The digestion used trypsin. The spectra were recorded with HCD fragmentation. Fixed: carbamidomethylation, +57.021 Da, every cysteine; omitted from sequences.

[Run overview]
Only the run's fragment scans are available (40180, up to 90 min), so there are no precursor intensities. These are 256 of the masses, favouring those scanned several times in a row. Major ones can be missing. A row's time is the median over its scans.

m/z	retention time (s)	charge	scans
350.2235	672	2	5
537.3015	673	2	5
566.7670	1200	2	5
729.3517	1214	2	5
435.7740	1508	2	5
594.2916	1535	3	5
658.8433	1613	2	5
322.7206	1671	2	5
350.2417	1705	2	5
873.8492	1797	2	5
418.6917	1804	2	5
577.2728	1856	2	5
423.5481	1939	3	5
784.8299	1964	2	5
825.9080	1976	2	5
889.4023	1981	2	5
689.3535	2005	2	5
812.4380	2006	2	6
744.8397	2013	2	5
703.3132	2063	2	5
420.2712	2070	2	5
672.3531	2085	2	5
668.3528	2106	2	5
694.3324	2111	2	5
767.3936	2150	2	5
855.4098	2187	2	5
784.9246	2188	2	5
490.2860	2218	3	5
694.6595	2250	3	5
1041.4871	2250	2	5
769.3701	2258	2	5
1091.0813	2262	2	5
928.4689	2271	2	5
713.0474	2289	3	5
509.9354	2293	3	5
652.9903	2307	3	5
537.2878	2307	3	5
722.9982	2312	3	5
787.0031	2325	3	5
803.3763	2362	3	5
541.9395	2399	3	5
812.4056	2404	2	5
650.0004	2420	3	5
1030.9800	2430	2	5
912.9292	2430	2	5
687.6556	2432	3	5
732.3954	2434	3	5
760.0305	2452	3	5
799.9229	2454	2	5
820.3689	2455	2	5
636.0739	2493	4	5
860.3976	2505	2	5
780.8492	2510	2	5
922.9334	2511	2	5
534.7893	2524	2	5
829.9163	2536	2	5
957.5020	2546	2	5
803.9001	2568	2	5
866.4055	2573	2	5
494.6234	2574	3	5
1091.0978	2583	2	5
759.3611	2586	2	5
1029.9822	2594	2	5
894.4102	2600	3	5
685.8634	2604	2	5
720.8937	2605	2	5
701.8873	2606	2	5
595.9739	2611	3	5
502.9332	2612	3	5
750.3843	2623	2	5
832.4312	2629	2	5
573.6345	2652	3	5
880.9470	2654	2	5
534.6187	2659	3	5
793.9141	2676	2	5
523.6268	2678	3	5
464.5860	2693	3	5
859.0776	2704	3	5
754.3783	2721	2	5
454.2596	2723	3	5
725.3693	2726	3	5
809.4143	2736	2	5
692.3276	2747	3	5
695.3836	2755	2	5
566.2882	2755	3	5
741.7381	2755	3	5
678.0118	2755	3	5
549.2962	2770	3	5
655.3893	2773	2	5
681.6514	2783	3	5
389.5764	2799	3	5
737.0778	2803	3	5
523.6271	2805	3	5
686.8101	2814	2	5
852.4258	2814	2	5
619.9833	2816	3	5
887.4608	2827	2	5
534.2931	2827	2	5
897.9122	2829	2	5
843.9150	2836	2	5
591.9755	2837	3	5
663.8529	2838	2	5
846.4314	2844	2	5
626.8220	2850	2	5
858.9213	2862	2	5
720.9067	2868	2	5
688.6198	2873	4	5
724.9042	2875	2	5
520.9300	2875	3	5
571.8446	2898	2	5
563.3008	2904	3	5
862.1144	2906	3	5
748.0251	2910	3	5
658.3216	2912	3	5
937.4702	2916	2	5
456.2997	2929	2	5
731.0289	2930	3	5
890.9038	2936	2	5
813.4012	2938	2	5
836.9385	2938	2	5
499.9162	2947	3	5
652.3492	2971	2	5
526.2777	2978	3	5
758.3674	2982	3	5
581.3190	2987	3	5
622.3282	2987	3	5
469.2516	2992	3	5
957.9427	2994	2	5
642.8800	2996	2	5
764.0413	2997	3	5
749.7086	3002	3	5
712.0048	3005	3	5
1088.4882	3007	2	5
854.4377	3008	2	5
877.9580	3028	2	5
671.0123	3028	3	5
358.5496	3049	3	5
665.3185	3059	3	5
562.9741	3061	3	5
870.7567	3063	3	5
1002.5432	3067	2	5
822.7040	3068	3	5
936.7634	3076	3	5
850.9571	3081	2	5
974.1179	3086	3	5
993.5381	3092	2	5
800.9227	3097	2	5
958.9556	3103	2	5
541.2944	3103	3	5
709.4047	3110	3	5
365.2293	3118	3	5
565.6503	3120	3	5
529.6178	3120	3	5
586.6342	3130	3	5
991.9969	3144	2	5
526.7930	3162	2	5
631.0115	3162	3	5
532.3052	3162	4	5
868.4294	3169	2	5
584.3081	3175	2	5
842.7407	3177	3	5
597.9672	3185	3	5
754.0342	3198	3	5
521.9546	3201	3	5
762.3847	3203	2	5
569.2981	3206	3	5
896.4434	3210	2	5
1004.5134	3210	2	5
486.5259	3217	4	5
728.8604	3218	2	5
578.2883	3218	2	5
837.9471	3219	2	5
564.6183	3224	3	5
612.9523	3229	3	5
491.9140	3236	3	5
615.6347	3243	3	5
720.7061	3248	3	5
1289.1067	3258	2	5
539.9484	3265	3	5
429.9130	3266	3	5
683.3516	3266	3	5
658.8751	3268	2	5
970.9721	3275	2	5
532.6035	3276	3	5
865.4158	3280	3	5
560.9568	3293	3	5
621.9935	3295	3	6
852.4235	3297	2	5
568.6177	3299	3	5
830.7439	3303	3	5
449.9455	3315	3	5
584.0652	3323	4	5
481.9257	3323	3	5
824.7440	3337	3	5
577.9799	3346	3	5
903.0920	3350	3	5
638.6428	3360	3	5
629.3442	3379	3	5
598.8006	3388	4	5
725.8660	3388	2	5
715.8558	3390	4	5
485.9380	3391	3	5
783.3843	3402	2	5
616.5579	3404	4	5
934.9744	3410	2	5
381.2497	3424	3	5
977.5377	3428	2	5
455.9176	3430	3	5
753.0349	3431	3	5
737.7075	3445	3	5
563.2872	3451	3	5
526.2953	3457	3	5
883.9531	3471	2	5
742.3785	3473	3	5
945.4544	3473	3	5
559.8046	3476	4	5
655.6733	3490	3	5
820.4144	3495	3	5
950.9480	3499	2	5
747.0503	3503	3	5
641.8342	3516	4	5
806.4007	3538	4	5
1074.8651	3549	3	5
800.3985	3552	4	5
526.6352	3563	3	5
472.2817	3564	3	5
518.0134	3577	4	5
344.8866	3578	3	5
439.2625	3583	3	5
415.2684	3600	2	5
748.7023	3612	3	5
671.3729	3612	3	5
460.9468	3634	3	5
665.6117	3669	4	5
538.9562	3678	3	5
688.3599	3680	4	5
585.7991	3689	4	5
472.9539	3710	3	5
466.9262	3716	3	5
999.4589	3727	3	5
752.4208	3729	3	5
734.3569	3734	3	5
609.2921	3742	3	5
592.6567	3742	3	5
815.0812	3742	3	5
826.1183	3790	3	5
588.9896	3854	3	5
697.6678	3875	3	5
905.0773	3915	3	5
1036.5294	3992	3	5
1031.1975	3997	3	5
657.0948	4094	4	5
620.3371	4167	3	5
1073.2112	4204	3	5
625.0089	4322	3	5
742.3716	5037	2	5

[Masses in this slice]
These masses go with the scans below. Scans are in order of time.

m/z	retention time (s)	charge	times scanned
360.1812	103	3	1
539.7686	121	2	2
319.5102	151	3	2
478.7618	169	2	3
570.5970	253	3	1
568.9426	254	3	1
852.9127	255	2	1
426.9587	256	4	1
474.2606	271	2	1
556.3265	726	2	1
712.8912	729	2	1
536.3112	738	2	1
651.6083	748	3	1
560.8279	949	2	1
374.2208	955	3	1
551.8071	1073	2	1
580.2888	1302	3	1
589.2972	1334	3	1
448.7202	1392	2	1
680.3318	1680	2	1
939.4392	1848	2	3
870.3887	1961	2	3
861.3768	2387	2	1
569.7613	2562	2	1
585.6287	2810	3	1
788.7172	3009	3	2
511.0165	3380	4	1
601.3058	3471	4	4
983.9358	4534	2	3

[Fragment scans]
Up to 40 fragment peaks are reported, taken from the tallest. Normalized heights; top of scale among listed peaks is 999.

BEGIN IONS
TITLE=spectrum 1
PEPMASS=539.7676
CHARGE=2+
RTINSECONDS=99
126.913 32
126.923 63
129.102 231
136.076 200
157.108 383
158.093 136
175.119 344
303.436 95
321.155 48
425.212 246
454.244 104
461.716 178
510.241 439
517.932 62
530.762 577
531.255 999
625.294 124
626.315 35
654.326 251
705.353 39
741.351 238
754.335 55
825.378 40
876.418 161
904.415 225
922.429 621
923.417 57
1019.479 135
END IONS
Explained peaks:
* 175.119 = y1 +R
* 425.212 = y3 +SY
* 625.294 = y5 +AE
* 754.335 = y6 +E
* 825.378 = y7 +A
* 922.429 = y8 +P
* 461.716 = y8(2+)
* 454.244 = b4
* 654.326 = b6 +AE
* 741.351 = b7 +S
* 904.415 = b8 +Y
* 157.108 = y1-H2O
* 158.093 = y1-NH3
* 321.155 = y2-NH3
* 876.418 = a8
* 530.762 = precursor-H2O(2+)
* 531.255 = precursor-NH3(2+)
* 136.076 = imm Y
Matches:
- RPAEAESYR (prob. 0.99)

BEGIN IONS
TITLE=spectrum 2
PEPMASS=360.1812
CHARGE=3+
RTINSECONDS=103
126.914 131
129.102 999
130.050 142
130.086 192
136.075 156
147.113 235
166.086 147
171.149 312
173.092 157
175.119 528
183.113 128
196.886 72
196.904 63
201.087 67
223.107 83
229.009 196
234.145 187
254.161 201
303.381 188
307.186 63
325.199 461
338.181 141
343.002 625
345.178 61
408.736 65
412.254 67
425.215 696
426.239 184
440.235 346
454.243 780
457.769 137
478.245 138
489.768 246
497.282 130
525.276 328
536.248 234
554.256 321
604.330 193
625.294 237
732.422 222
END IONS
The same neutral mass as scan 1, at another charge and at about the same time. The peaks in common include scan 1's b4, y1, y3 and y5.
Explained peaks:
* 175.119 = y1 +R
* 338.181 = y2 +Y
* 425.215 = y3 +S
* 554.256 = y4 +E
* 625.294 = y5 +A
* 254.161 = b2 +RP
* 325.199 = b3 +A
* 454.243 = b4 +E
* 525.276 = b5 +A
* 536.248 = y4-H2O
* 307.186 = b3-H2O
* 497.282 = a5
* 173.092 = internal AE-CO
* 201.087 = internal AE
* 136.075 = imm Y
Matches:
- RPAEAESYR (prob. 0.99)

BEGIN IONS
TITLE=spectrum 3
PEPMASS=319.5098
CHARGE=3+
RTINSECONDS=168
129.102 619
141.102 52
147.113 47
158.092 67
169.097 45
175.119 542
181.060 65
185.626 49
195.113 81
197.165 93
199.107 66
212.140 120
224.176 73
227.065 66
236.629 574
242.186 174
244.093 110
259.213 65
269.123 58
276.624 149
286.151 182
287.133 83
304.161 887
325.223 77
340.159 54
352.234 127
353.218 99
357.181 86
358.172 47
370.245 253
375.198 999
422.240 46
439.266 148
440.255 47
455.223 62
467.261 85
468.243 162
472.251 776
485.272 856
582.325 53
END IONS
Explained peaks:
* 175.119 = y1 +R
* 304.161 = y2 +E
* 375.198 = y3 +A
* 472.251 = y4 +P
* 236.629 = y4(2+)
* 358.172 = y6(2+) +QD
* 242.186 = b2 +KI
* 370.245 = b3 +Q
* 185.626 = b3(2+)
* 485.272 = b4 +D
* 582.325 = b5 +P
* 158.092 = y1-NH3
* 286.151 = y2-H2O
* 287.133 = y2-NH3
* 455.223 = y4-NH3
* 224.176 = b2-H2O
* 352.234 = b3-H2O
* 353.218 = b3-NH3
* 467.261 = b4-H2O
* 468.243 = b4-NH3
* 141.102 = internal PA-CO
* 169.097 = internal PA
* 244.093 = internal QD
Matches:
- KIQDPAER (prob. 0.99)

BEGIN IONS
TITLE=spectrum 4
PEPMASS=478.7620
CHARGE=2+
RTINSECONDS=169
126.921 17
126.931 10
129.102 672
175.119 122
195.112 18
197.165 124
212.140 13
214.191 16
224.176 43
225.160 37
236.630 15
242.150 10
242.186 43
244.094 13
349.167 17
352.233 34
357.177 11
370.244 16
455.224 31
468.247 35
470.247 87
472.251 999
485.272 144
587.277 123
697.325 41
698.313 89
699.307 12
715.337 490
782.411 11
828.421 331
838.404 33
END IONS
The same neutral mass as scan 3, in a different charge state and at about the same time. Shared peaks include that scan's b2, b3, b4, y1, y4 and y4(2+).
Explained peaks:
* 175.119 = y1 +R
* 472.251 = y4 +PAE
* 236.630 = y4(2+)
* 587.277 = y5 +D
* 715.337 = y6 +Q
* 828.421 = y7 +I
* 242.186 = b2 +KI
* 370.244 = b3 +Q
* 485.272 = b4 +D
* 782.411 = b7 +PAE
* 455.224 = y4-NH3
* 697.325 = y6-H2O
* 698.313 = y6-NH3
* 349.167 = y6-H2O(2+)
* 224.176 = b2-H2O
* 225.160 = b2-NH3
* 352.233 = b3-H2O
* 468.247 = b4-NH3
* 214.191 = a2
* 470.247 = precursor-NH3(2+)
* 242.150 = internal IQ
* 244.094 = internal QD
* 357.177 = internal IQD
Matches:
- KIQDPAER (prob. 0.99)

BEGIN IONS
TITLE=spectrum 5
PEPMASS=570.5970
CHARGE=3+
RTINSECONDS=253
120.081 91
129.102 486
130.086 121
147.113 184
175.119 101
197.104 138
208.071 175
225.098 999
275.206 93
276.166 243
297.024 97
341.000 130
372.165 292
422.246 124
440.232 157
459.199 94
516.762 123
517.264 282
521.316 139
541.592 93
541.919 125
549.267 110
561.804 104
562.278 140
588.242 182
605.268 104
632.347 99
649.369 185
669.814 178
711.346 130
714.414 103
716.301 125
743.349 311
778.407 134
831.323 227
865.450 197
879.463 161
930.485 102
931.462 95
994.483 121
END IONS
Explained peaks:
* 147.113 = y1 +K
* 275.206 = y2 +K
* 422.246 = y3 +M(ox)
* 521.316 = y4 +V
* 649.369 = y5 +Q
* 778.407 = y6 +E
* 879.463 = y7 +T
* 440.232 = y7(2+)
* 994.483 = y8 +D
* 669.814 = y11(2+) +SEQ
* 743.349 = y12(2+) +F
* 225.098 = b2 +SH
* 372.165 = b3 +F
* 459.199 = b4 +S
* 588.242 = b5 +E
* 716.301 = b6 +Q
* 831.323 = b7 +D
* 129.102 = y1-H2O
* 130.086 = y1-NH3
* 632.347 = y5-NH3
* 714.414 = y6-CH4SO
* 930.485 = y8-CH4SO
* 711.346 = y12-CH4SO(2+)
* 197.104 = a2
* 549.267 = precursor-CH4SO(3+)
* 120.081 = imm F
Matches:
- SHFSEQDTEQVM(ox)KK (prob. 0.99)

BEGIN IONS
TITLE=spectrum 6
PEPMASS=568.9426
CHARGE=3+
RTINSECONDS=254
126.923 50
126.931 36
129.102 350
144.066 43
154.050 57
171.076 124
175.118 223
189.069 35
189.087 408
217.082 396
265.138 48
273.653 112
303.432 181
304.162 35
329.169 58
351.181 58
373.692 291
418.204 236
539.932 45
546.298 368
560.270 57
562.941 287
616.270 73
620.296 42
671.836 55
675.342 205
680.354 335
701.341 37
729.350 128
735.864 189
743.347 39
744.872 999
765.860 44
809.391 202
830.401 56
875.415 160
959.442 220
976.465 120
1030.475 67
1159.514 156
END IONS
Explained peaks:
* 175.118 = y1 +R
* 304.162 = y2 +E
* 418.204 = y3 +N
* 546.298 = y4 +K
* 273.653 = y4(2+)
* 675.342 = y5 +E
* 373.692 = y6(2+) +A
* 875.415 = y7 +E
* 976.465 = y8 +T
* 680.354 = y11(2+) +NRI
* 744.872 = y12(2+) +E
* 809.391 = y13(2+) +E
* 539.932 = y13(3+)
* 217.082 = b2 +SE
* 616.270 = b5 +ENR
* 729.350 = b6 +I
* 830.401 = b7 +T
* 959.442 = b8 +E
* 1030.475 = b9 +A
* 1159.514 = b10 +E
* 701.341 = b12(2+) +KN
* 765.860 = b13(2+) +E
* 265.138 = y4-NH3(2+)
* 329.169 = y5-H2O(2+)
* 671.836 = y11-NH3(2+)
* 735.864 = y12-H2O(2+)
* 189.087 = a2
* 562.941 = precursor-H2O(3+)
Matches:
- SEENRITEAEKNER (prob. 0.99)

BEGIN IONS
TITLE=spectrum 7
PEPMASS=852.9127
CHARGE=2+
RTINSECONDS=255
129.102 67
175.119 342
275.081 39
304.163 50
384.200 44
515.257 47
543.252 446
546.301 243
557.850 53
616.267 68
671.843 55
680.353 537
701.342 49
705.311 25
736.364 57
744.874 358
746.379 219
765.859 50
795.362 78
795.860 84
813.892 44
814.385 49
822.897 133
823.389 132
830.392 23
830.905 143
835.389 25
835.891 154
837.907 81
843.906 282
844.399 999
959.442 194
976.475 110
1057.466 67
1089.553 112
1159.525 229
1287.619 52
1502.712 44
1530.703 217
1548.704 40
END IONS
Same neutral mass as scan 6, in a different charge state and at about the same time. Shared peaks include that scan's b10, b13(2+), y1, y2, y4, y8, y11(2+) and y12(2+).
Explained peaks:
* 175.119 = y1 +R
* 304.163 = y2 +E
* 546.301 = y4 +KN
* 746.379 = y6 +AE
* 976.475 = y8 +TE
* 1089.553 = y9 +I
* 680.353 = y11(2+) +NR
* 744.874 = y12(2+) +E
* 616.267 = b5
* 959.442 = b8 +ITE
* 1159.525 = b10 +AE
* 1287.619 = b11 +K
* 1530.703 = b13 +NE
* 765.859 = b13(2+)
* 671.843 = y11-NH3(2+)
* 736.364 = y12-NH3(2+)
* 1502.712 = a13
* 843.906 = precursor-H2O(2+)
* 844.399 = precursor-NH3(2+)
Matches:
- SEENRITEAEKNER (prob. 0.99)

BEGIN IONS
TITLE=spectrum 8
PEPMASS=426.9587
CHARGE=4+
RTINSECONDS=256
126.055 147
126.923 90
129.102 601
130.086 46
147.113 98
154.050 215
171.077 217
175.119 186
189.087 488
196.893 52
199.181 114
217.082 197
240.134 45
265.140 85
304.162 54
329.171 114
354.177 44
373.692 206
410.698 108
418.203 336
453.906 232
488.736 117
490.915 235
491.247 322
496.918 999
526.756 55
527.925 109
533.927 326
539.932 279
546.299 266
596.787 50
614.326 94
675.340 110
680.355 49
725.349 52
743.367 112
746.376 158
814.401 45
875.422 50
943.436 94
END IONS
The same neutral mass as scan 6, at another charge and at about the same time. Recurring here: scan 6's y2, y3, y4, y5, y6(2+), y7, y11(2+) and y13(3+).
Explained peaks:
* 175.119 = y1 +R
* 304.162 = y2 +E
* 418.203 = y3 +N
* 546.299 = y4 +K
* 675.340 = y5 +E
* 746.376 = y6 +A
* 373.692 = y6(2+)
* 875.422 = y7 +E
* 488.736 = y8(2+) +T
* 680.355 = y11(2+) +NRI
* 453.906 = y11(3+)
* 496.918 = y12(3+) +E
* 539.932 = y13(3+) +E
* 217.082 = b2 +SE
* 265.140 = y4-NH3(2+)
* 329.171 = y5-H2O(2+)
* 614.326 = y10-H2O(2+)
* 189.087 = a2
Matches:
- SEENRITEAEKNER (prob. 0.99)

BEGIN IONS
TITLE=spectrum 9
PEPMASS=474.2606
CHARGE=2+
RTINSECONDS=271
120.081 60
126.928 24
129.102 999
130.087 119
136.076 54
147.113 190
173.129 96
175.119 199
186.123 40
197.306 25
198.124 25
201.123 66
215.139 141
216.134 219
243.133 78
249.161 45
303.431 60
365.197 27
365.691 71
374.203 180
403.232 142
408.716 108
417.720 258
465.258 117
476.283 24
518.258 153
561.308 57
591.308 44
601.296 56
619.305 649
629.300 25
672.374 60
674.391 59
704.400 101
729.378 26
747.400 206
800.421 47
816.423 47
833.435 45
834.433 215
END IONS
Explained peaks:
* 175.119 = y1 +R
* 403.232 = y3 +ID
* 518.258 = y4 +D
* 619.305 = y5 +T
* 747.400 = y6 +K
* 374.203 = y6(2+)
* 834.433 = y7 +S
* 417.720 = y7(2+)
* 201.123 = b2 +LS
* 601.296 = y5-H2O
* 365.197 = y6-H2O(2+)
* 365.691 = y6-NH3(2+)
* 816.423 = y7-H2O
* 408.716 = y7-H2O(2+)
* 173.129 = a2
* 465.258 = precursor-H2O(2+)
* 198.124 = internal SK-H2O
* 216.134 = internal SK
Matches:
- LSKTDIDR (prob. 0.98)

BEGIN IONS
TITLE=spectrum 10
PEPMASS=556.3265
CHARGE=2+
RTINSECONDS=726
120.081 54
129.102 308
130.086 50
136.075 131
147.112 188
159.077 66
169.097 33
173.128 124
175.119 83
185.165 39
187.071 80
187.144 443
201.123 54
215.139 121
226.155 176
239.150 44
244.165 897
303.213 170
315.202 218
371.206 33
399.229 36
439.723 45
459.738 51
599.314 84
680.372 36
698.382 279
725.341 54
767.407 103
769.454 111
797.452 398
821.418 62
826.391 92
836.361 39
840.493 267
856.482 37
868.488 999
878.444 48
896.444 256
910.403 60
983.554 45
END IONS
Explained peaks:
* 147.112 = y1 +K
* 244.165 = y2 +P
* 315.202 = y3 +A
* 856.482 = y8
* 371.206 = b3 +VRD
* 599.314 = b5 +EV
* 698.382 = b6 +V
* 797.452 = b7 +V
* 399.229 = b7(2+)
* 868.488 = b8 +A
* 129.102 = y1-H2O
* 130.086 = y1-NH3
* 226.155 = y2-H2O
* 239.150 = b2-NH3
* 680.372 = b6-H2O
* 769.454 = a7
* 840.493 = a8
* 169.097 = internal AP
Matches:
- VRDEVVVAPK (prob. 0.99)

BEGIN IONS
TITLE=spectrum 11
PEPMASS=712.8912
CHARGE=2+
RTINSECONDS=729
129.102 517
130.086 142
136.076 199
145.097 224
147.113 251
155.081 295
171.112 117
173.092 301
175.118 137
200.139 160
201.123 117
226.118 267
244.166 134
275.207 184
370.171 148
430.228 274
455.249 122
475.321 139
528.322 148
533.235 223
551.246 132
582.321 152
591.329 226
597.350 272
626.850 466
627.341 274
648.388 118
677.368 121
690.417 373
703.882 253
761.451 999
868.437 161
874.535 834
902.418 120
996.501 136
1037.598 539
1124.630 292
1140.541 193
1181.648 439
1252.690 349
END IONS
Explained peaks:
* 147.113 = y1 +K
* 275.207 = y2 +K
* 475.321 = y4 +TV
* 690.417 = y6 +SQ
* 761.451 = y7 +A
* 874.535 = y8 +I
* 1037.598 = y9 +Y
* 1124.630 = y10 +S
* 1181.648 = y11 +G
* 591.329 = y11(2+)
* 1252.690 = y12 +A
* 626.850 = y12(2+)
* 677.368 = y13(2+) +T
* 173.092 = b2 +AT
* 551.246 = b6
* 129.102 = y1-H2O
* 130.086 = y1-NH3
* 582.321 = y11-H2O(2+)
* 155.081 = b2-H2O
* 226.118 = b3-H2O
* 370.171 = b5-H2O
* 533.235 = b6-H2O
* 145.097 = a2
* 703.882 = precursor-H2O(2+)
* 201.123 = internal TV
* 136.076 = imm Y
Matches:
- ATAGSYIASQTVKK (prob. 0.99)

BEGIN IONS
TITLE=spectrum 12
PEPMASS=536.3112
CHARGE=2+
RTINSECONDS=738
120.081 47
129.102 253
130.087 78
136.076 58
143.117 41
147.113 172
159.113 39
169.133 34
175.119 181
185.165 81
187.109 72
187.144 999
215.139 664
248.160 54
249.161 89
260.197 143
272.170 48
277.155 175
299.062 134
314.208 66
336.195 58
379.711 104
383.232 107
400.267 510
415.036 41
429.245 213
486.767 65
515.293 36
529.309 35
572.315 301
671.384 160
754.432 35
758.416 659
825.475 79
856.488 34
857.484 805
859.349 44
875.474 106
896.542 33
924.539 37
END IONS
Explained peaks:
* 175.119 = y1 +R
* 400.267 = y3 +PK
* 515.293 = y4 +D
* 572.315 = y5 +G
* 671.384 = y6 +V
* 336.195 = y6(2+)
* 758.416 = y7 +S
* 379.711 = y7(2+)
* 857.484 = y8 +V
* 429.245 = y8(2+)
* 215.139 = b2 +TI
* 314.208 = b3 +V
* 383.232 = b4-H2O
* 187.144 = a2
* 159.113 = internal VS-CO
* 187.109 = internal VS
Matches:
- TIVSVGDPKR (prob. 0.98)

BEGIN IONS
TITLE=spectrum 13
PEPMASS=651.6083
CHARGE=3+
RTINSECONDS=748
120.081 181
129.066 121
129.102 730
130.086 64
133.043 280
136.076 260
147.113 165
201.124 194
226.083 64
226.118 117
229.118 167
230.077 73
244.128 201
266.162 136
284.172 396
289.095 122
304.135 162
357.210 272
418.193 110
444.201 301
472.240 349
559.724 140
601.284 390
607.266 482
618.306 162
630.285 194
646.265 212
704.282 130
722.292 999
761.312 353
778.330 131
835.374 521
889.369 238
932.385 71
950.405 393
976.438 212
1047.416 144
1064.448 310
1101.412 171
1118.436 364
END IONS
Explained peaks:
* 147.113 = y1 +K
* 284.172 = y2 +H
* 444.201 = y3 +C
* 607.266 = y4 +Y
* 304.135 = y4(2+)
* 722.292 = y5 +D
* 835.374 = y6 +L
* 418.193 = y6(2+)
* 950.405 = y7 +D
* 1064.448 = y8 +N
* 244.128 = b2 +KD
* 357.210 = b3 +L
* 472.240 = b4 +D
* 601.284 = b5 +E
* 761.312 = b6 +C
* 889.369 = b7 +Q
* 1118.436 = b9 +ND
* 559.724 = b9(2+)
* 129.102 = y1-H2O
* 130.086 = y1-NH3
* 266.162 = y2-H2O
* 704.282 = y5-H2O
* 932.385 = y7-H2O
* 1047.416 = y8-NH3
* 226.118 = b2-H2O
* 1101.412 = b9-NH3
* 201.124 = internal DL-CO
* 229.118 = internal DL
* 230.077 = internal ND
* 289.095 = internal CQ
* 133.043 = imm C(cam)
* 136.076 = imm Y
Matches:
- KDLDECQNDLDYCHK (prob. 0.99)

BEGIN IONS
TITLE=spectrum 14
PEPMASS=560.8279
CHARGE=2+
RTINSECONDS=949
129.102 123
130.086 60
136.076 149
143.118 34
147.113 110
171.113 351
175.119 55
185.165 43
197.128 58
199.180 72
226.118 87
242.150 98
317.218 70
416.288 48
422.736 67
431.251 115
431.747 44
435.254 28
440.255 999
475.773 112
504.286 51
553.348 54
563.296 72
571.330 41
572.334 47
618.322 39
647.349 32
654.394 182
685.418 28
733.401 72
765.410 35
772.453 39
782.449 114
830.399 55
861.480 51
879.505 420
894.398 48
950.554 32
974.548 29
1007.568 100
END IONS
Explained peaks:
* 147.113 = y1 +K
* 317.218 = y3 +GL
* 416.288 = y4 +V
* 553.348 = y5 +H
* 654.394 = y6 +T
* 782.449 = y7 +Q
* 879.505 = y8 +P
* 440.255 = y8(2+)
* 950.554 = y9 +A
* 475.773 = y9(2+)
* 1007.568 = y10 +G
* 504.286 = y10(2+)
* 171.113 = b2 +LG
* 242.150 = b3 +A
* 974.548 = b10
* 129.102 = y1-H2O
* 130.086 = y1-NH3
* 431.251 = y8-H2O(2+)
* 431.747 = y8-NH3(2+)
* 143.118 = a2
* 226.118 = internal PQ
* 563.296 = internal PQTHV
Matches:
- LGAPQTHVGLK (prob. 0.99)

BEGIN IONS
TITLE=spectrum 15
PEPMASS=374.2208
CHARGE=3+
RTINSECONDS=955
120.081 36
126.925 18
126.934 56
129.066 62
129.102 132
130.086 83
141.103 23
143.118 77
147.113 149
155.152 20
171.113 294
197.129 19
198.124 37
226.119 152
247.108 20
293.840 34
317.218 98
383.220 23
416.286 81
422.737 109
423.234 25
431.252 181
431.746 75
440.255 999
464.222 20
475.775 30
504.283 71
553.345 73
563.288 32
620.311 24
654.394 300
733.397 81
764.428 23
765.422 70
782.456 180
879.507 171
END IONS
Same neutral mass as scan 14, at another charge and at about the same time. Shared peaks include that scan's y4, y5, y6, y7, y8, y8(2+), y9(2+) and y10(2+).
Explained peaks:
* 147.113 = y1 +K
* 317.218 = y3 +GL
* 416.286 = y4 +V
* 553.345 = y5 +H
* 654.394 = y6 +T
* 782.456 = y7 +Q
* 879.507 = y8 +P
* 440.255 = y8(2+)
* 293.840 = y8(3+)
* 475.775 = y9(2+) +A
* 504.283 = y10(2+) +G
* 171.113 = b2 +LG
* 129.102 = y1-H2O
* 130.086 = y1-NH3
* 765.422 = y7-NH3
* 383.220 = y7-NH3(2+)
* 431.252 = y8-H2O(2+)
* 431.746 = y8-NH3(2+)
* 143.118 = a2
* 129.066 = internal GA
* 198.124 = internal PQ-CO
* 226.119 = internal PQ
* 464.222 = internal PQTH
* 620.311 = internal PQTHVG
Matches:
- LGAPQTHVGLK (prob. 0.99)

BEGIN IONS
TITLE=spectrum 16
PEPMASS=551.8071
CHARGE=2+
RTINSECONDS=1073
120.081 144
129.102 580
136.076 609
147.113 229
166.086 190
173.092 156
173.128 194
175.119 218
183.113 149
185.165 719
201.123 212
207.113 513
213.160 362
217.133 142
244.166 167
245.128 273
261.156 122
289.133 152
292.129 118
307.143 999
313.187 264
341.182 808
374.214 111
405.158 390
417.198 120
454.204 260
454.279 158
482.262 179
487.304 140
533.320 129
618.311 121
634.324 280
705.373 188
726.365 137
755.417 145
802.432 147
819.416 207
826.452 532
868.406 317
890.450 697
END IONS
Explained peaks:
* 175.119 = y1 +R
* 374.214 = y3 +AQ
* 487.304 = y4 +L
* 705.373 = y6 +AM(ox)
* 819.416 = y7 +N
* 890.450 = y8 +A
* 213.160 = b2 +LV
* 755.417 = y7-CH4SO
* 826.452 = y8-CH4SO
* 185.165 = a2
* 313.187 = internal LAQ
Matches:
- LVANAM(ox)LAQR (prob. 0.99)

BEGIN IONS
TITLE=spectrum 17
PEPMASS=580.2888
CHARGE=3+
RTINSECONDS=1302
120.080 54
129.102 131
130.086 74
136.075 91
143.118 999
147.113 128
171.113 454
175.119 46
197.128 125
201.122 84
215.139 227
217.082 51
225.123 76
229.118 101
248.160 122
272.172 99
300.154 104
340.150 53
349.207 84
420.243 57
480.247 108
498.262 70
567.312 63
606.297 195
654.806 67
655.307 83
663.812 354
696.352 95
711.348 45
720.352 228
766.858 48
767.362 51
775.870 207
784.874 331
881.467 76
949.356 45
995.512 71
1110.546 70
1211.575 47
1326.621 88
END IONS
Explained peaks:
* 147.113 = y1 +K
* 248.160 = y2 +T
* 349.207 = y3 +T
* 420.243 = y4 +A
* 567.312 = y5 +F
* 696.352 = y6 +E
* 881.467 = y8 +GK
* 995.512 = y9 +N
* 498.262 = y9(2+)
* 1110.546 = y10 +D
* 606.297 = y11(2+) +T
* 1326.621 = y12 +D
* 663.812 = y12(2+)
* 720.352 = y13(2+) +I
* 784.874 = y14(2+) +E
* 171.113 = b2 +AV
* 300.154 = b3 +E
* 129.102 = y1-H2O
* 130.086 = y1-NH3
* 654.806 = y12-H2O(2+)
* 711.348 = y13-H2O(2+)
* 775.870 = y14-H2O(2+)
* 143.118 = a2
* 201.122 = internal VE-CO
* 217.082 = internal DT
* 229.118 = internal VE
* 120.080 = imm F
* 655.307 = y12-H2O(2+) 13C
Matches:
- AVEIDTDNGKEFATTK (prob. 0.99)

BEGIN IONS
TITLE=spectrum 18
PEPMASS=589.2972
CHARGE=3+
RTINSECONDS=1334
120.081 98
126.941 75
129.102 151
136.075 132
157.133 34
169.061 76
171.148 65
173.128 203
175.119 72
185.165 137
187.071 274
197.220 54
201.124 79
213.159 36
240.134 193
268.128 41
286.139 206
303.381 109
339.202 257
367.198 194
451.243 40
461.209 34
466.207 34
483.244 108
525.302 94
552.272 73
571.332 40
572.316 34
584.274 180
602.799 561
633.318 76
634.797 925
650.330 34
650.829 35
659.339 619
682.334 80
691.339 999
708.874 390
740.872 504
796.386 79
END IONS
Explained peaks:
* 175.119 = y1 +R
* 466.207 = y4 +SM(ox)G
* 483.244 = y8(2+)
* 584.274 = y10(2+) +SD
* 634.797 = y11(2+) +T
* 691.339 = y12(2+) +L
* 740.872 = y13(2+) +V
* 187.071 = b2 +EG
* 286.139 = b3 +V
* 796.386 = b15(2+)
* 451.243 = y8-CH4SO(2+)
* 552.272 = y10-CH4SO(2+)
* 602.799 = y11-CH4SO(2+)
* 659.339 = y12-CH4SO(2+)
* 682.334 = y12-H2O(2+)
* 708.874 = y13-CH4SO(2+)
* 169.061 = b2-H2O
* 268.128 = b3-H2O
* 367.198 = b4-H2O
* 173.128 = internal IS-CO
* 185.165 = internal VL-CO
* 201.124 = internal IS
* 213.159 = internal VL
Matches:
- EGVVLTSDRETISM(ox)GR (prob. 0.99)

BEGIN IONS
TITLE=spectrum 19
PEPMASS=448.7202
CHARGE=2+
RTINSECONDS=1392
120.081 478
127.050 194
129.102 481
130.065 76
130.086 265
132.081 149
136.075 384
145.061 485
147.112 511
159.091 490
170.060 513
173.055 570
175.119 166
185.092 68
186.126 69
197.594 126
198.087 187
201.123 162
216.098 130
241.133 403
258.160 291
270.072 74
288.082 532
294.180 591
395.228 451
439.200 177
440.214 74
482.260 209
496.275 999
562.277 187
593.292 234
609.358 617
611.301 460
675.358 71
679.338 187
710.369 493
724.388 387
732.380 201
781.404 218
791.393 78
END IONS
Explained peaks:
* 147.112 = y1 +K
* 294.180 = y2 +F
* 395.228 = y3 +T
* 496.275 = y4 +T
* 609.358 = y5 +I
* 724.388 = y6 +D
* 781.404 = y7 +G
* 173.055 = b2 +DG
* 288.082 = b3 +D
* 129.102 = y1-H2O
* 130.086 = y1-NH3
* 270.072 = b3-H2O
* 145.061 = a2
* 120.081 = imm F
Matches:
- DGDITTFK (prob. 0.99)

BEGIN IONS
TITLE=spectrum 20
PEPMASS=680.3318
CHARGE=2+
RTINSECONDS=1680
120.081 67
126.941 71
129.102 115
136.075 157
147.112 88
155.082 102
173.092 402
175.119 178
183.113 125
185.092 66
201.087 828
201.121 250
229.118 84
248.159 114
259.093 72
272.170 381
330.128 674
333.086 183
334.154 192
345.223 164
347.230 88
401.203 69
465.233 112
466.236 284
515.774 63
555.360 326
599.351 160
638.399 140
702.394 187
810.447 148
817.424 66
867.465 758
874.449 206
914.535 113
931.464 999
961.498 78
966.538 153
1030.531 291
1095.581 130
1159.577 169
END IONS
Explained peaks:
* 175.119 = y1 +R
* 345.223 = y3 +GI
* 555.360 = y5 +PL
* 702.394 = y6 +M(ox)
* 817.424 = y7 +D
* 874.449 = y8 +G
* 931.464 = y9 +G
* 466.236 = y9(2+)
* 1030.531 = y10 +V
* 515.774 = y10(2+)
* 1159.577 = y11 +E
* 201.087 = b2 +AE
* 330.128 = b3 +E
* 638.399 = y6-CH4SO
* 810.447 = y8-CH4SO
* 867.465 = y9-CH4SO
* 966.538 = y10-CH4SO
* 1095.581 = y11-CH4SO
* 173.092 = a2
* 201.121 = internal EV-CO
* 229.118 = internal EV
* 259.093 = internal EE
Matches:
- AEEVGGDM(ox)PLGIR (prob. 0.99)

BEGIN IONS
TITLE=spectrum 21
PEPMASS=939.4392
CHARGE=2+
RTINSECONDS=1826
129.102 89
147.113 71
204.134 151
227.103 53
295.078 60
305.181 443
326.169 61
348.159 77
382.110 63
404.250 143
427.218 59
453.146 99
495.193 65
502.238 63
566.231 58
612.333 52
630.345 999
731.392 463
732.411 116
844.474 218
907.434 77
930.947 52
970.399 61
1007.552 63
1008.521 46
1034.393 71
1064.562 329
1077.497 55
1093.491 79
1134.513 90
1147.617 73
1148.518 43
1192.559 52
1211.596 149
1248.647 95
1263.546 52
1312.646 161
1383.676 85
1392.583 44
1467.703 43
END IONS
Explained peaks:
* 147.113 = y1 +K
* 204.134 = y2 +G
* 305.181 = y3 +T
* 404.250 = y4 +V
* 630.345 = y6 +PE
* 731.392 = y7 +T
* 844.474 = y8 +I
* 1064.562 = y10 +GY
* 1211.596 = y11 +M(ox)
* 1312.646 = y12 +T
* 1383.676 = y13 +A
* 495.193 = b4
* 566.231 = b5 +A
* 1034.393 = b9
* 129.102 = y1-H2O
* 612.333 = y6-H2O
* 1248.647 = y12-CH4SO
* 970.399 = b9-CH4SO
* 907.434 = precursor-CH4SO(2+)
* 227.103 = internal PE
* 295.078 = internal MM(diox)
* 326.169 = internal PEV
* 382.110 = internal SMM(diox)
* 427.218 = internal TPEV
* 453.146 = internal SMM(diox)A
Matches:
- ISMM(diox)ATM(ox)GYITPEVTGK (prob. 0.65)
- ISM(diox)MATM(ox)GYITPEVTGK (prob. 0.25)

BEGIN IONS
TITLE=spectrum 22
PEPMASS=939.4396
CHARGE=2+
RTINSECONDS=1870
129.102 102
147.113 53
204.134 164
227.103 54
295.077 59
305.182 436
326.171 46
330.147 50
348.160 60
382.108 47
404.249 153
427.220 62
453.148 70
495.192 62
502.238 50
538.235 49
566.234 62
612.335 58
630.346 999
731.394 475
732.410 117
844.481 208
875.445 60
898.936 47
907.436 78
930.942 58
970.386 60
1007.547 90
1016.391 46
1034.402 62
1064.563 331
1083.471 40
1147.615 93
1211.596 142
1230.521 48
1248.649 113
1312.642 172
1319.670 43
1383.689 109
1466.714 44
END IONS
Explained peaks:
* 147.113 = y1 +K
* 204.134 = y2 +G
* 305.182 = y3 +T
* 404.249 = y4 +V
* 630.346 = y6 +PE
* 731.394 = y7 +T
* 844.481 = y8 +I
* 1007.547 = y9 +Y
* 1064.563 = y10 +G
* 1211.596 = y11 +M(ox)
* 1312.642 = y12 +T
* 1383.689 = y13 +A
* 495.192 = b4
* 566.234 = b5 +A
* 1034.402 = b9
* 129.102 = y1-H2O
* 612.335 = y6-H2O
* 1248.649 = y12-CH4SO
* 1016.391 = b9-H2O
* 1230.521 = b11-H2O
* 538.235 = a5
* 907.436 = precursor-CH4SO(2+)
* 930.942 = precursor-NH3(2+)
* 227.103 = internal PE
* 295.077 = internal MM(diox)
* 326.171 = internal PEV
* 382.108 = internal SMM(diox)
* 427.220 = internal TPEV
* 453.148 = internal SMM(diox)A
Matches:
- ISMM(diox)ATM(ox)GYITPEVTGK (prob. 0.65)
- ISM(diox)MATM(ox)GYITPEVTGK (prob. 0.25)

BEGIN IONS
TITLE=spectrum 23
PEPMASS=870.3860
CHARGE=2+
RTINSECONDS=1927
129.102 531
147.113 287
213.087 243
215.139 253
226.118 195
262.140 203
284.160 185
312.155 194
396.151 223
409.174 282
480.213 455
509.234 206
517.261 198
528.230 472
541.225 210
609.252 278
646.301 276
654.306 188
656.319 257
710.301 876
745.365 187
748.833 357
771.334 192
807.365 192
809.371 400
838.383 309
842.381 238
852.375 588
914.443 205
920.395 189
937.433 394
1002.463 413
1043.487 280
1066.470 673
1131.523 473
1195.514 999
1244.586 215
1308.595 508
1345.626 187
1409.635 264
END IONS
Explained peaks:
* 147.113 = y1 +K
* 262.140 = y2 +D
* 409.174 = y3 +M(ox)
* 480.213 = y4 +A
* 609.252 = y5 +E
* 710.301 = y6 +T
* 809.371 = y7 +V
* 937.433 = y8 +Q
* 1066.470 = y9 +E
* 1195.514 = y10 +E
* 1308.595 = y11 +L
* 1409.635 = y12 +T
* 748.833 = y13(2+) +S
* 1131.523 = b11
* 129.102 = y1-H2O
* 646.301 = y6-CH4SO
* 920.395 = y8-NH3
* 528.230 = b6-NH3
* 838.383 = precursor-CH4SO(2+)
* 215.139 = internal TL
Matches:
- AN(deam)GSTLEEQVTEAM(ox)DK (prob. 0.98)

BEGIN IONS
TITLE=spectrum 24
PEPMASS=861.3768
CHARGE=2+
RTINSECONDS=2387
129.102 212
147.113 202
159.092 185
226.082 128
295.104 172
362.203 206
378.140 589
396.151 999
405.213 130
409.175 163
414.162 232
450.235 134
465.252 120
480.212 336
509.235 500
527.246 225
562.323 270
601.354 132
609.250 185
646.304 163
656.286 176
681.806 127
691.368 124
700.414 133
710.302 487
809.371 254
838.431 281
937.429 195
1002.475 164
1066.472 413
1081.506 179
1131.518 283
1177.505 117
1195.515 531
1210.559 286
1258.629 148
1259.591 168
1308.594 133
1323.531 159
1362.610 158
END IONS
Relative to scan 23, the neutral mass is about 18.02 Da lighter. Recurring here: that scan's y4, y5, y6, y7, y8, y9, y10 and y11.
Explained peaks:
* 147.113 = y1 +K
* 409.175 = y3 +M(ox)D
* 480.212 = y4 +A
* 609.250 = y5 +E
* 710.302 = y6 +T
* 809.371 = y7 +V
* 937.429 = y8 +Q
* 1066.472 = y9 +E
* 1195.515 = y10 +E
* 1308.594 = y11 +L
* 226.082 = b3 +AN(-nh3)G
* 414.162 = b5 +ST
* 527.246 = b6 +L
* 656.286 = b7 +E
* 129.102 = y1-H2O
* 646.304 = y6-CH4SO
* 1002.475 = y9-CH4SO
* 1131.518 = y10-CH4SO
* 1177.505 = y10-H2O
* 295.104 = b4-H2O
* 396.151 = b5-H2O
* 509.235 = b6-H2O
Matches:
- AN(-nh3)GSTLEEQVTEAM(ox)DK (prob. 0.70)

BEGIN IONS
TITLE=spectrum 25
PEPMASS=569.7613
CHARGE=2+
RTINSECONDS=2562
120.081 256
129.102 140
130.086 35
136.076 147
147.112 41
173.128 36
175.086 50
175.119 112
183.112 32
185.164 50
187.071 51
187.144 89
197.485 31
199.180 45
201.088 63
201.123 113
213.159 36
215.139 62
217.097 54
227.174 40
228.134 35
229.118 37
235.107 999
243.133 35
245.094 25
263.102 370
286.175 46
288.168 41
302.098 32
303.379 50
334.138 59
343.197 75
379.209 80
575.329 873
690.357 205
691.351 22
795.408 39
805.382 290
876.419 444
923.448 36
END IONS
Explained peaks:
* 175.119 = y1 +R
* 379.209 = y3 +GF
* 575.329 = y5 +PV
* 288.168 = y5(2+)
* 690.357 = y6 +D
* 805.382 = y7 +D
* 876.419 = y8 +A
* 263.102 = b2 +DF
* 334.138 = b3 +A
* 245.094 = b2-H2O
* 235.107 = a2
* 187.071 = internal AD
* 302.098 = internal ADD
* 120.081 = imm F
Matches:
- DFADDPVGFR (prob. 0.99)

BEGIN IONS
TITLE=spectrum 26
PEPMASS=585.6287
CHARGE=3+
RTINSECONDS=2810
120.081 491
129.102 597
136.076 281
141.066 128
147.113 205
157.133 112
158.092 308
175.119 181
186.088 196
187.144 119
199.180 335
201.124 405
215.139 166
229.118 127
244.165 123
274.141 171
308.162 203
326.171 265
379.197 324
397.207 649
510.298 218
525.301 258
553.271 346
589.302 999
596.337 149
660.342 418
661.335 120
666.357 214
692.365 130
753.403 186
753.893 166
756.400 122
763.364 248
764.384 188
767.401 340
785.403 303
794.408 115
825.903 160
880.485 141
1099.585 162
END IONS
Explained peaks:
* 175.119 = y1 +R
* 553.271 = y4 +TYN
* 666.357 = y5 +L
* 767.401 = y6 +T
* 880.485 = y7 +L
* 692.365 = y11(2+)
* 785.403 = y13(2+) +GE
* 186.088 = b2 +NA
* 753.403 = y13-CH4SO(2+)
* 158.092 = a2
* 136.076 = imm Y
Matches:
- NAGEM(ox)IDKLTLTYNR (prob. 0.99)

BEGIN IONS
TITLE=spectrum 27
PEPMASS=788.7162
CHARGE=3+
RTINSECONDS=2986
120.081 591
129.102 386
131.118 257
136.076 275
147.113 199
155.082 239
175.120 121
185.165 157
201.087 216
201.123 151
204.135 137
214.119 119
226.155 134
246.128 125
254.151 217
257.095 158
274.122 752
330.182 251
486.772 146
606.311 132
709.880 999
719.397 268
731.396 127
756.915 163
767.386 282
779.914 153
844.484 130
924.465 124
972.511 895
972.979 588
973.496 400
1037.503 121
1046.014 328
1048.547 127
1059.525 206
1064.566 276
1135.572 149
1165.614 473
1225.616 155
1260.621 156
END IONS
Explained peaks:
* 147.113 = y1 +K
* 606.311 = y6
* 719.397 = y7 +L
* 486.772 = y10(2+) +PGV
* 1260.621 = y13 +GAC
* 1046.014 = y20(2+)
* 274.122 = b2 +IC
* 129.102 = y1-H2O
* 1037.503 = y20-NH3(2+)
* 246.128 = a2
* 254.151 = internal PGV
* 120.081 = imm F
Matches:
- ICFPSENKQGACPGVLTGDVSK (prob. 0.90)

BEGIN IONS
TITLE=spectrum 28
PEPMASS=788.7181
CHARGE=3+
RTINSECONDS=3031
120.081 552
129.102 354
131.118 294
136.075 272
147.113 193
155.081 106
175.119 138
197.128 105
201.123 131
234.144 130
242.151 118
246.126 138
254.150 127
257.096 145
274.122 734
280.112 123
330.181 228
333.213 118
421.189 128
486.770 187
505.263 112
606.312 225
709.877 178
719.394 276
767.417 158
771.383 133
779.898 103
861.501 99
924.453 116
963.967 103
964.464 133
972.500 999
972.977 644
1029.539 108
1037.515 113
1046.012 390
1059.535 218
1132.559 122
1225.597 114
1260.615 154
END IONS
The same precursor as scan 27. Recurring here: that scan's b2, y1, y6, y7, y10(2+), y13 and y20(2+).
Explained peaks:
* 147.113 = y1 +K
* 234.144 = y2 +S
* 333.213 = y3 +V
* 505.263 = y5 +GD
* 606.312 = y6 +T
* 719.394 = y7 +L
* 486.770 = y10(2+) +PGV
* 1132.559 = y11 +C
* 1260.615 = y13 +GA
* 1046.012 = y20(2+)
* 274.122 = b2 +IC
* 421.189 = b3 +F
* 129.102 = y1-H2O
* 963.967 = y19-NH3(2+)
* 246.126 = a2
* 155.081 = internal PG
* 254.150 = internal PGV
* 120.081 = imm F
* 964.464 = y19-NH3(2+) 13C
Matches:
- ICFPSENKQGACPGVLTGDVSK (prob. 0.99)

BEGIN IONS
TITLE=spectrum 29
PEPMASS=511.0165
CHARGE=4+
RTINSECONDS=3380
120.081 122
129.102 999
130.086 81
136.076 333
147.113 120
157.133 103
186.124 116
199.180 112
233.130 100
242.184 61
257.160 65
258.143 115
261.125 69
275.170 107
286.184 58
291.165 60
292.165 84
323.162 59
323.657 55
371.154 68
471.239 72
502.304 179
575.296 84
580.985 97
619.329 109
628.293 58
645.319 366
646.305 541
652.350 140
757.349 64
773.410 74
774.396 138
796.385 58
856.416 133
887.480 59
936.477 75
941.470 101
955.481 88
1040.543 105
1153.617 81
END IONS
Explained peaks:
* 147.113 = y1 +K
* 275.170 = y2 +Q
* 645.319 = y6
* 323.162 = y6(2+)
* 773.410 = y7 +K
* 936.477 = y8 +Y
* 575.296 = y10(2+) +NV
* 261.125 = b2 +M(ox)L
* 502.304 = b4 +KI
* 129.102 = y1-H2O
* 130.086 = y1-NH3
* 257.160 = y2-H2O
* 258.143 = y2-NH3
* 628.293 = y6-NH3
* 233.130 = a2
* 371.154 = internal PGTD
* 136.076 = imm Y
Matches:
- M(ox)LKIPYENVYKPGTDQK at M+1 (prob. 0.98)

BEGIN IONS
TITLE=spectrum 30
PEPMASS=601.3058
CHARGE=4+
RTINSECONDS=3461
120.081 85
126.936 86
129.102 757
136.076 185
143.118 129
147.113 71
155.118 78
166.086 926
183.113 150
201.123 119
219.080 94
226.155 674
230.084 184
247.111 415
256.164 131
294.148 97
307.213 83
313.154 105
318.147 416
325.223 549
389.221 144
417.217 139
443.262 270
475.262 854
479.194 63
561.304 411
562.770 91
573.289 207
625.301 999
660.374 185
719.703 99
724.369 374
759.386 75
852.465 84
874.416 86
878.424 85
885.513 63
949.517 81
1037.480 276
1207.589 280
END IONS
Explained peaks: none made
Matches: no confident match

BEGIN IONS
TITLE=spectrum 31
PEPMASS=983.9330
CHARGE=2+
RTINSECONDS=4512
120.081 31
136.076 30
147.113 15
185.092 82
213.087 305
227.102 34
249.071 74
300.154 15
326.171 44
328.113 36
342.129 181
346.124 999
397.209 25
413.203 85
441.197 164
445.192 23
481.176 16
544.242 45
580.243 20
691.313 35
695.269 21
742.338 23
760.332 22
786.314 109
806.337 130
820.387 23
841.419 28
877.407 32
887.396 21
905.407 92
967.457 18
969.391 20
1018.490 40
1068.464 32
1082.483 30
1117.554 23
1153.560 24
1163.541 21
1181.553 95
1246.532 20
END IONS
Explained peaks:
* 249.071 = y2 +DD
* 346.124 = y3 +P
* 445.192 = y4 +V
* 786.314 = y7 +PED
* 820.387 = b7
* 967.457 = b8 +F
* 1082.483 = b9 +D
* 1181.553 = b10 +V
* 328.113 = y3-H2O
* 1018.490 = b9-CH4SO
* 1117.554 = b10-CH4SO
* 1163.541 = b10-H2O
* 1153.560 = a10
* 185.092 = internal PD-CO
* 213.087 = internal PD
* 227.102 = internal PE
* 300.154 = internal LDA
* 326.171 = internal PLD
* 342.129 = internal PED
* 397.209 = internal PLDA
* 441.197 = internal DVPE
* 481.176 = internal DAM(ox)F
* 544.242 = internal PLDAM(ox)
* 691.313 = internal PLDAM(ox)F
* 120.081 = imm F
* 136.076 = imm Y
Matches:
- IYPLDAM(ox)FDVPEDVPDD (prob. 0.90)

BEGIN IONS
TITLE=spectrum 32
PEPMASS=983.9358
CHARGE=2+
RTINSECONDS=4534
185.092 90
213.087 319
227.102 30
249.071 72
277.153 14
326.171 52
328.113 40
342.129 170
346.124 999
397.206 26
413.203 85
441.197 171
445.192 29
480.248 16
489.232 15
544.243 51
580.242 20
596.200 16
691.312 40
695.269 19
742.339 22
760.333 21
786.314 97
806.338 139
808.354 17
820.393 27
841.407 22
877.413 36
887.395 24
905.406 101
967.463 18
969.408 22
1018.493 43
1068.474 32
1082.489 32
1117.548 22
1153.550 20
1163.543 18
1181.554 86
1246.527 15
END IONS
Same precursor as scan 31 and at about the same time. Shared peaks include scan 31's b7, b8, b9, b10, y2, y3, y4 and y7.
Explained peaks:
* 249.071 = y2 +DD
* 346.124 = y3 +P
* 445.192 = y4 +V
* 786.314 = y7 +PED
* 277.153 = b2 +IY
* 820.393 = b7
* 967.463 = b8 +F
* 1082.489 = b9 +D
* 1181.554 = b10 +V
* 328.113 = y3-H2O
* 1018.493 = b9-CH4SO
* 1117.548 = b10-CH4SO
* 1163.543 = b10-H2O
* 185.092 = internal PD-CO
* 213.087 = internal PD
* 227.102 = internal PE
* 326.171 = internal PLD
* 342.129 = internal PED
* 397.206 = internal PLDA
* 441.197 = internal DVPE
* 489.232 = internal YPLD
* 544.243 = internal PLDAM(ox)
* 691.312 = internal PLDAM(ox)F
Matches:
- IYPLDAM(ox)FDVPEDVPDD (prob. 0.98)

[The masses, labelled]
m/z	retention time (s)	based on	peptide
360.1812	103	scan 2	RPAEAESYR
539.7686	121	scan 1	RPAEAESYR
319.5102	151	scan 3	KIQDPAER
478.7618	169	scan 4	KIQDPAER
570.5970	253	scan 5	SHFSEQDTEQVM(ox)KK
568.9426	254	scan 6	SEENRITEAEKNER
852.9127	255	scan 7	SEENRITEAEKNER
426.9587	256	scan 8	SEENRITEAEKNER
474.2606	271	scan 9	LSKTDIDR
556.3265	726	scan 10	VRDEVVVAPK
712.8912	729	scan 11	ATAGSYIASQTVKK
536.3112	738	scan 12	TIVSVGDPKR
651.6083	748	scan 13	KDLDECQNDLDYCHK
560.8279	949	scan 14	LGAPQTHVGLK
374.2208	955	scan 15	LGAPQTHVGLK
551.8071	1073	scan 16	LVANAM(ox)LAQR
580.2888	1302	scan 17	AVEIDTDNGKEFATTK
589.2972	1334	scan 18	EGVVLTSDRETISM(ox)GR
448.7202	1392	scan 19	DGDITTFK
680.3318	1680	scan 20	AEEVGGDM(ox)PLGIR
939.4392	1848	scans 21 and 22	ISMM(diox)ATM(ox)GYITPEVTGK (site uncertain)
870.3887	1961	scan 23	AN(deam)GSTLEEQVTEAM(ox)DK
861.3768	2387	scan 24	AN(-nh3)GSTLEEQVTEAM(ox)DK (uncertain)
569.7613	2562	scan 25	DFADDPVGFR
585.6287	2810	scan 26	NAGEM(ox)IDKLTLTYNR
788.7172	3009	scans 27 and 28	ICFPSENKQGACPGVLTGDVSK
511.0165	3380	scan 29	M(ox)LKIPYENVYKPGTDQK at M+1
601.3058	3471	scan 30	no label
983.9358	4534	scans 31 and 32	IYPLDAM(ox)FDVPEDVPDD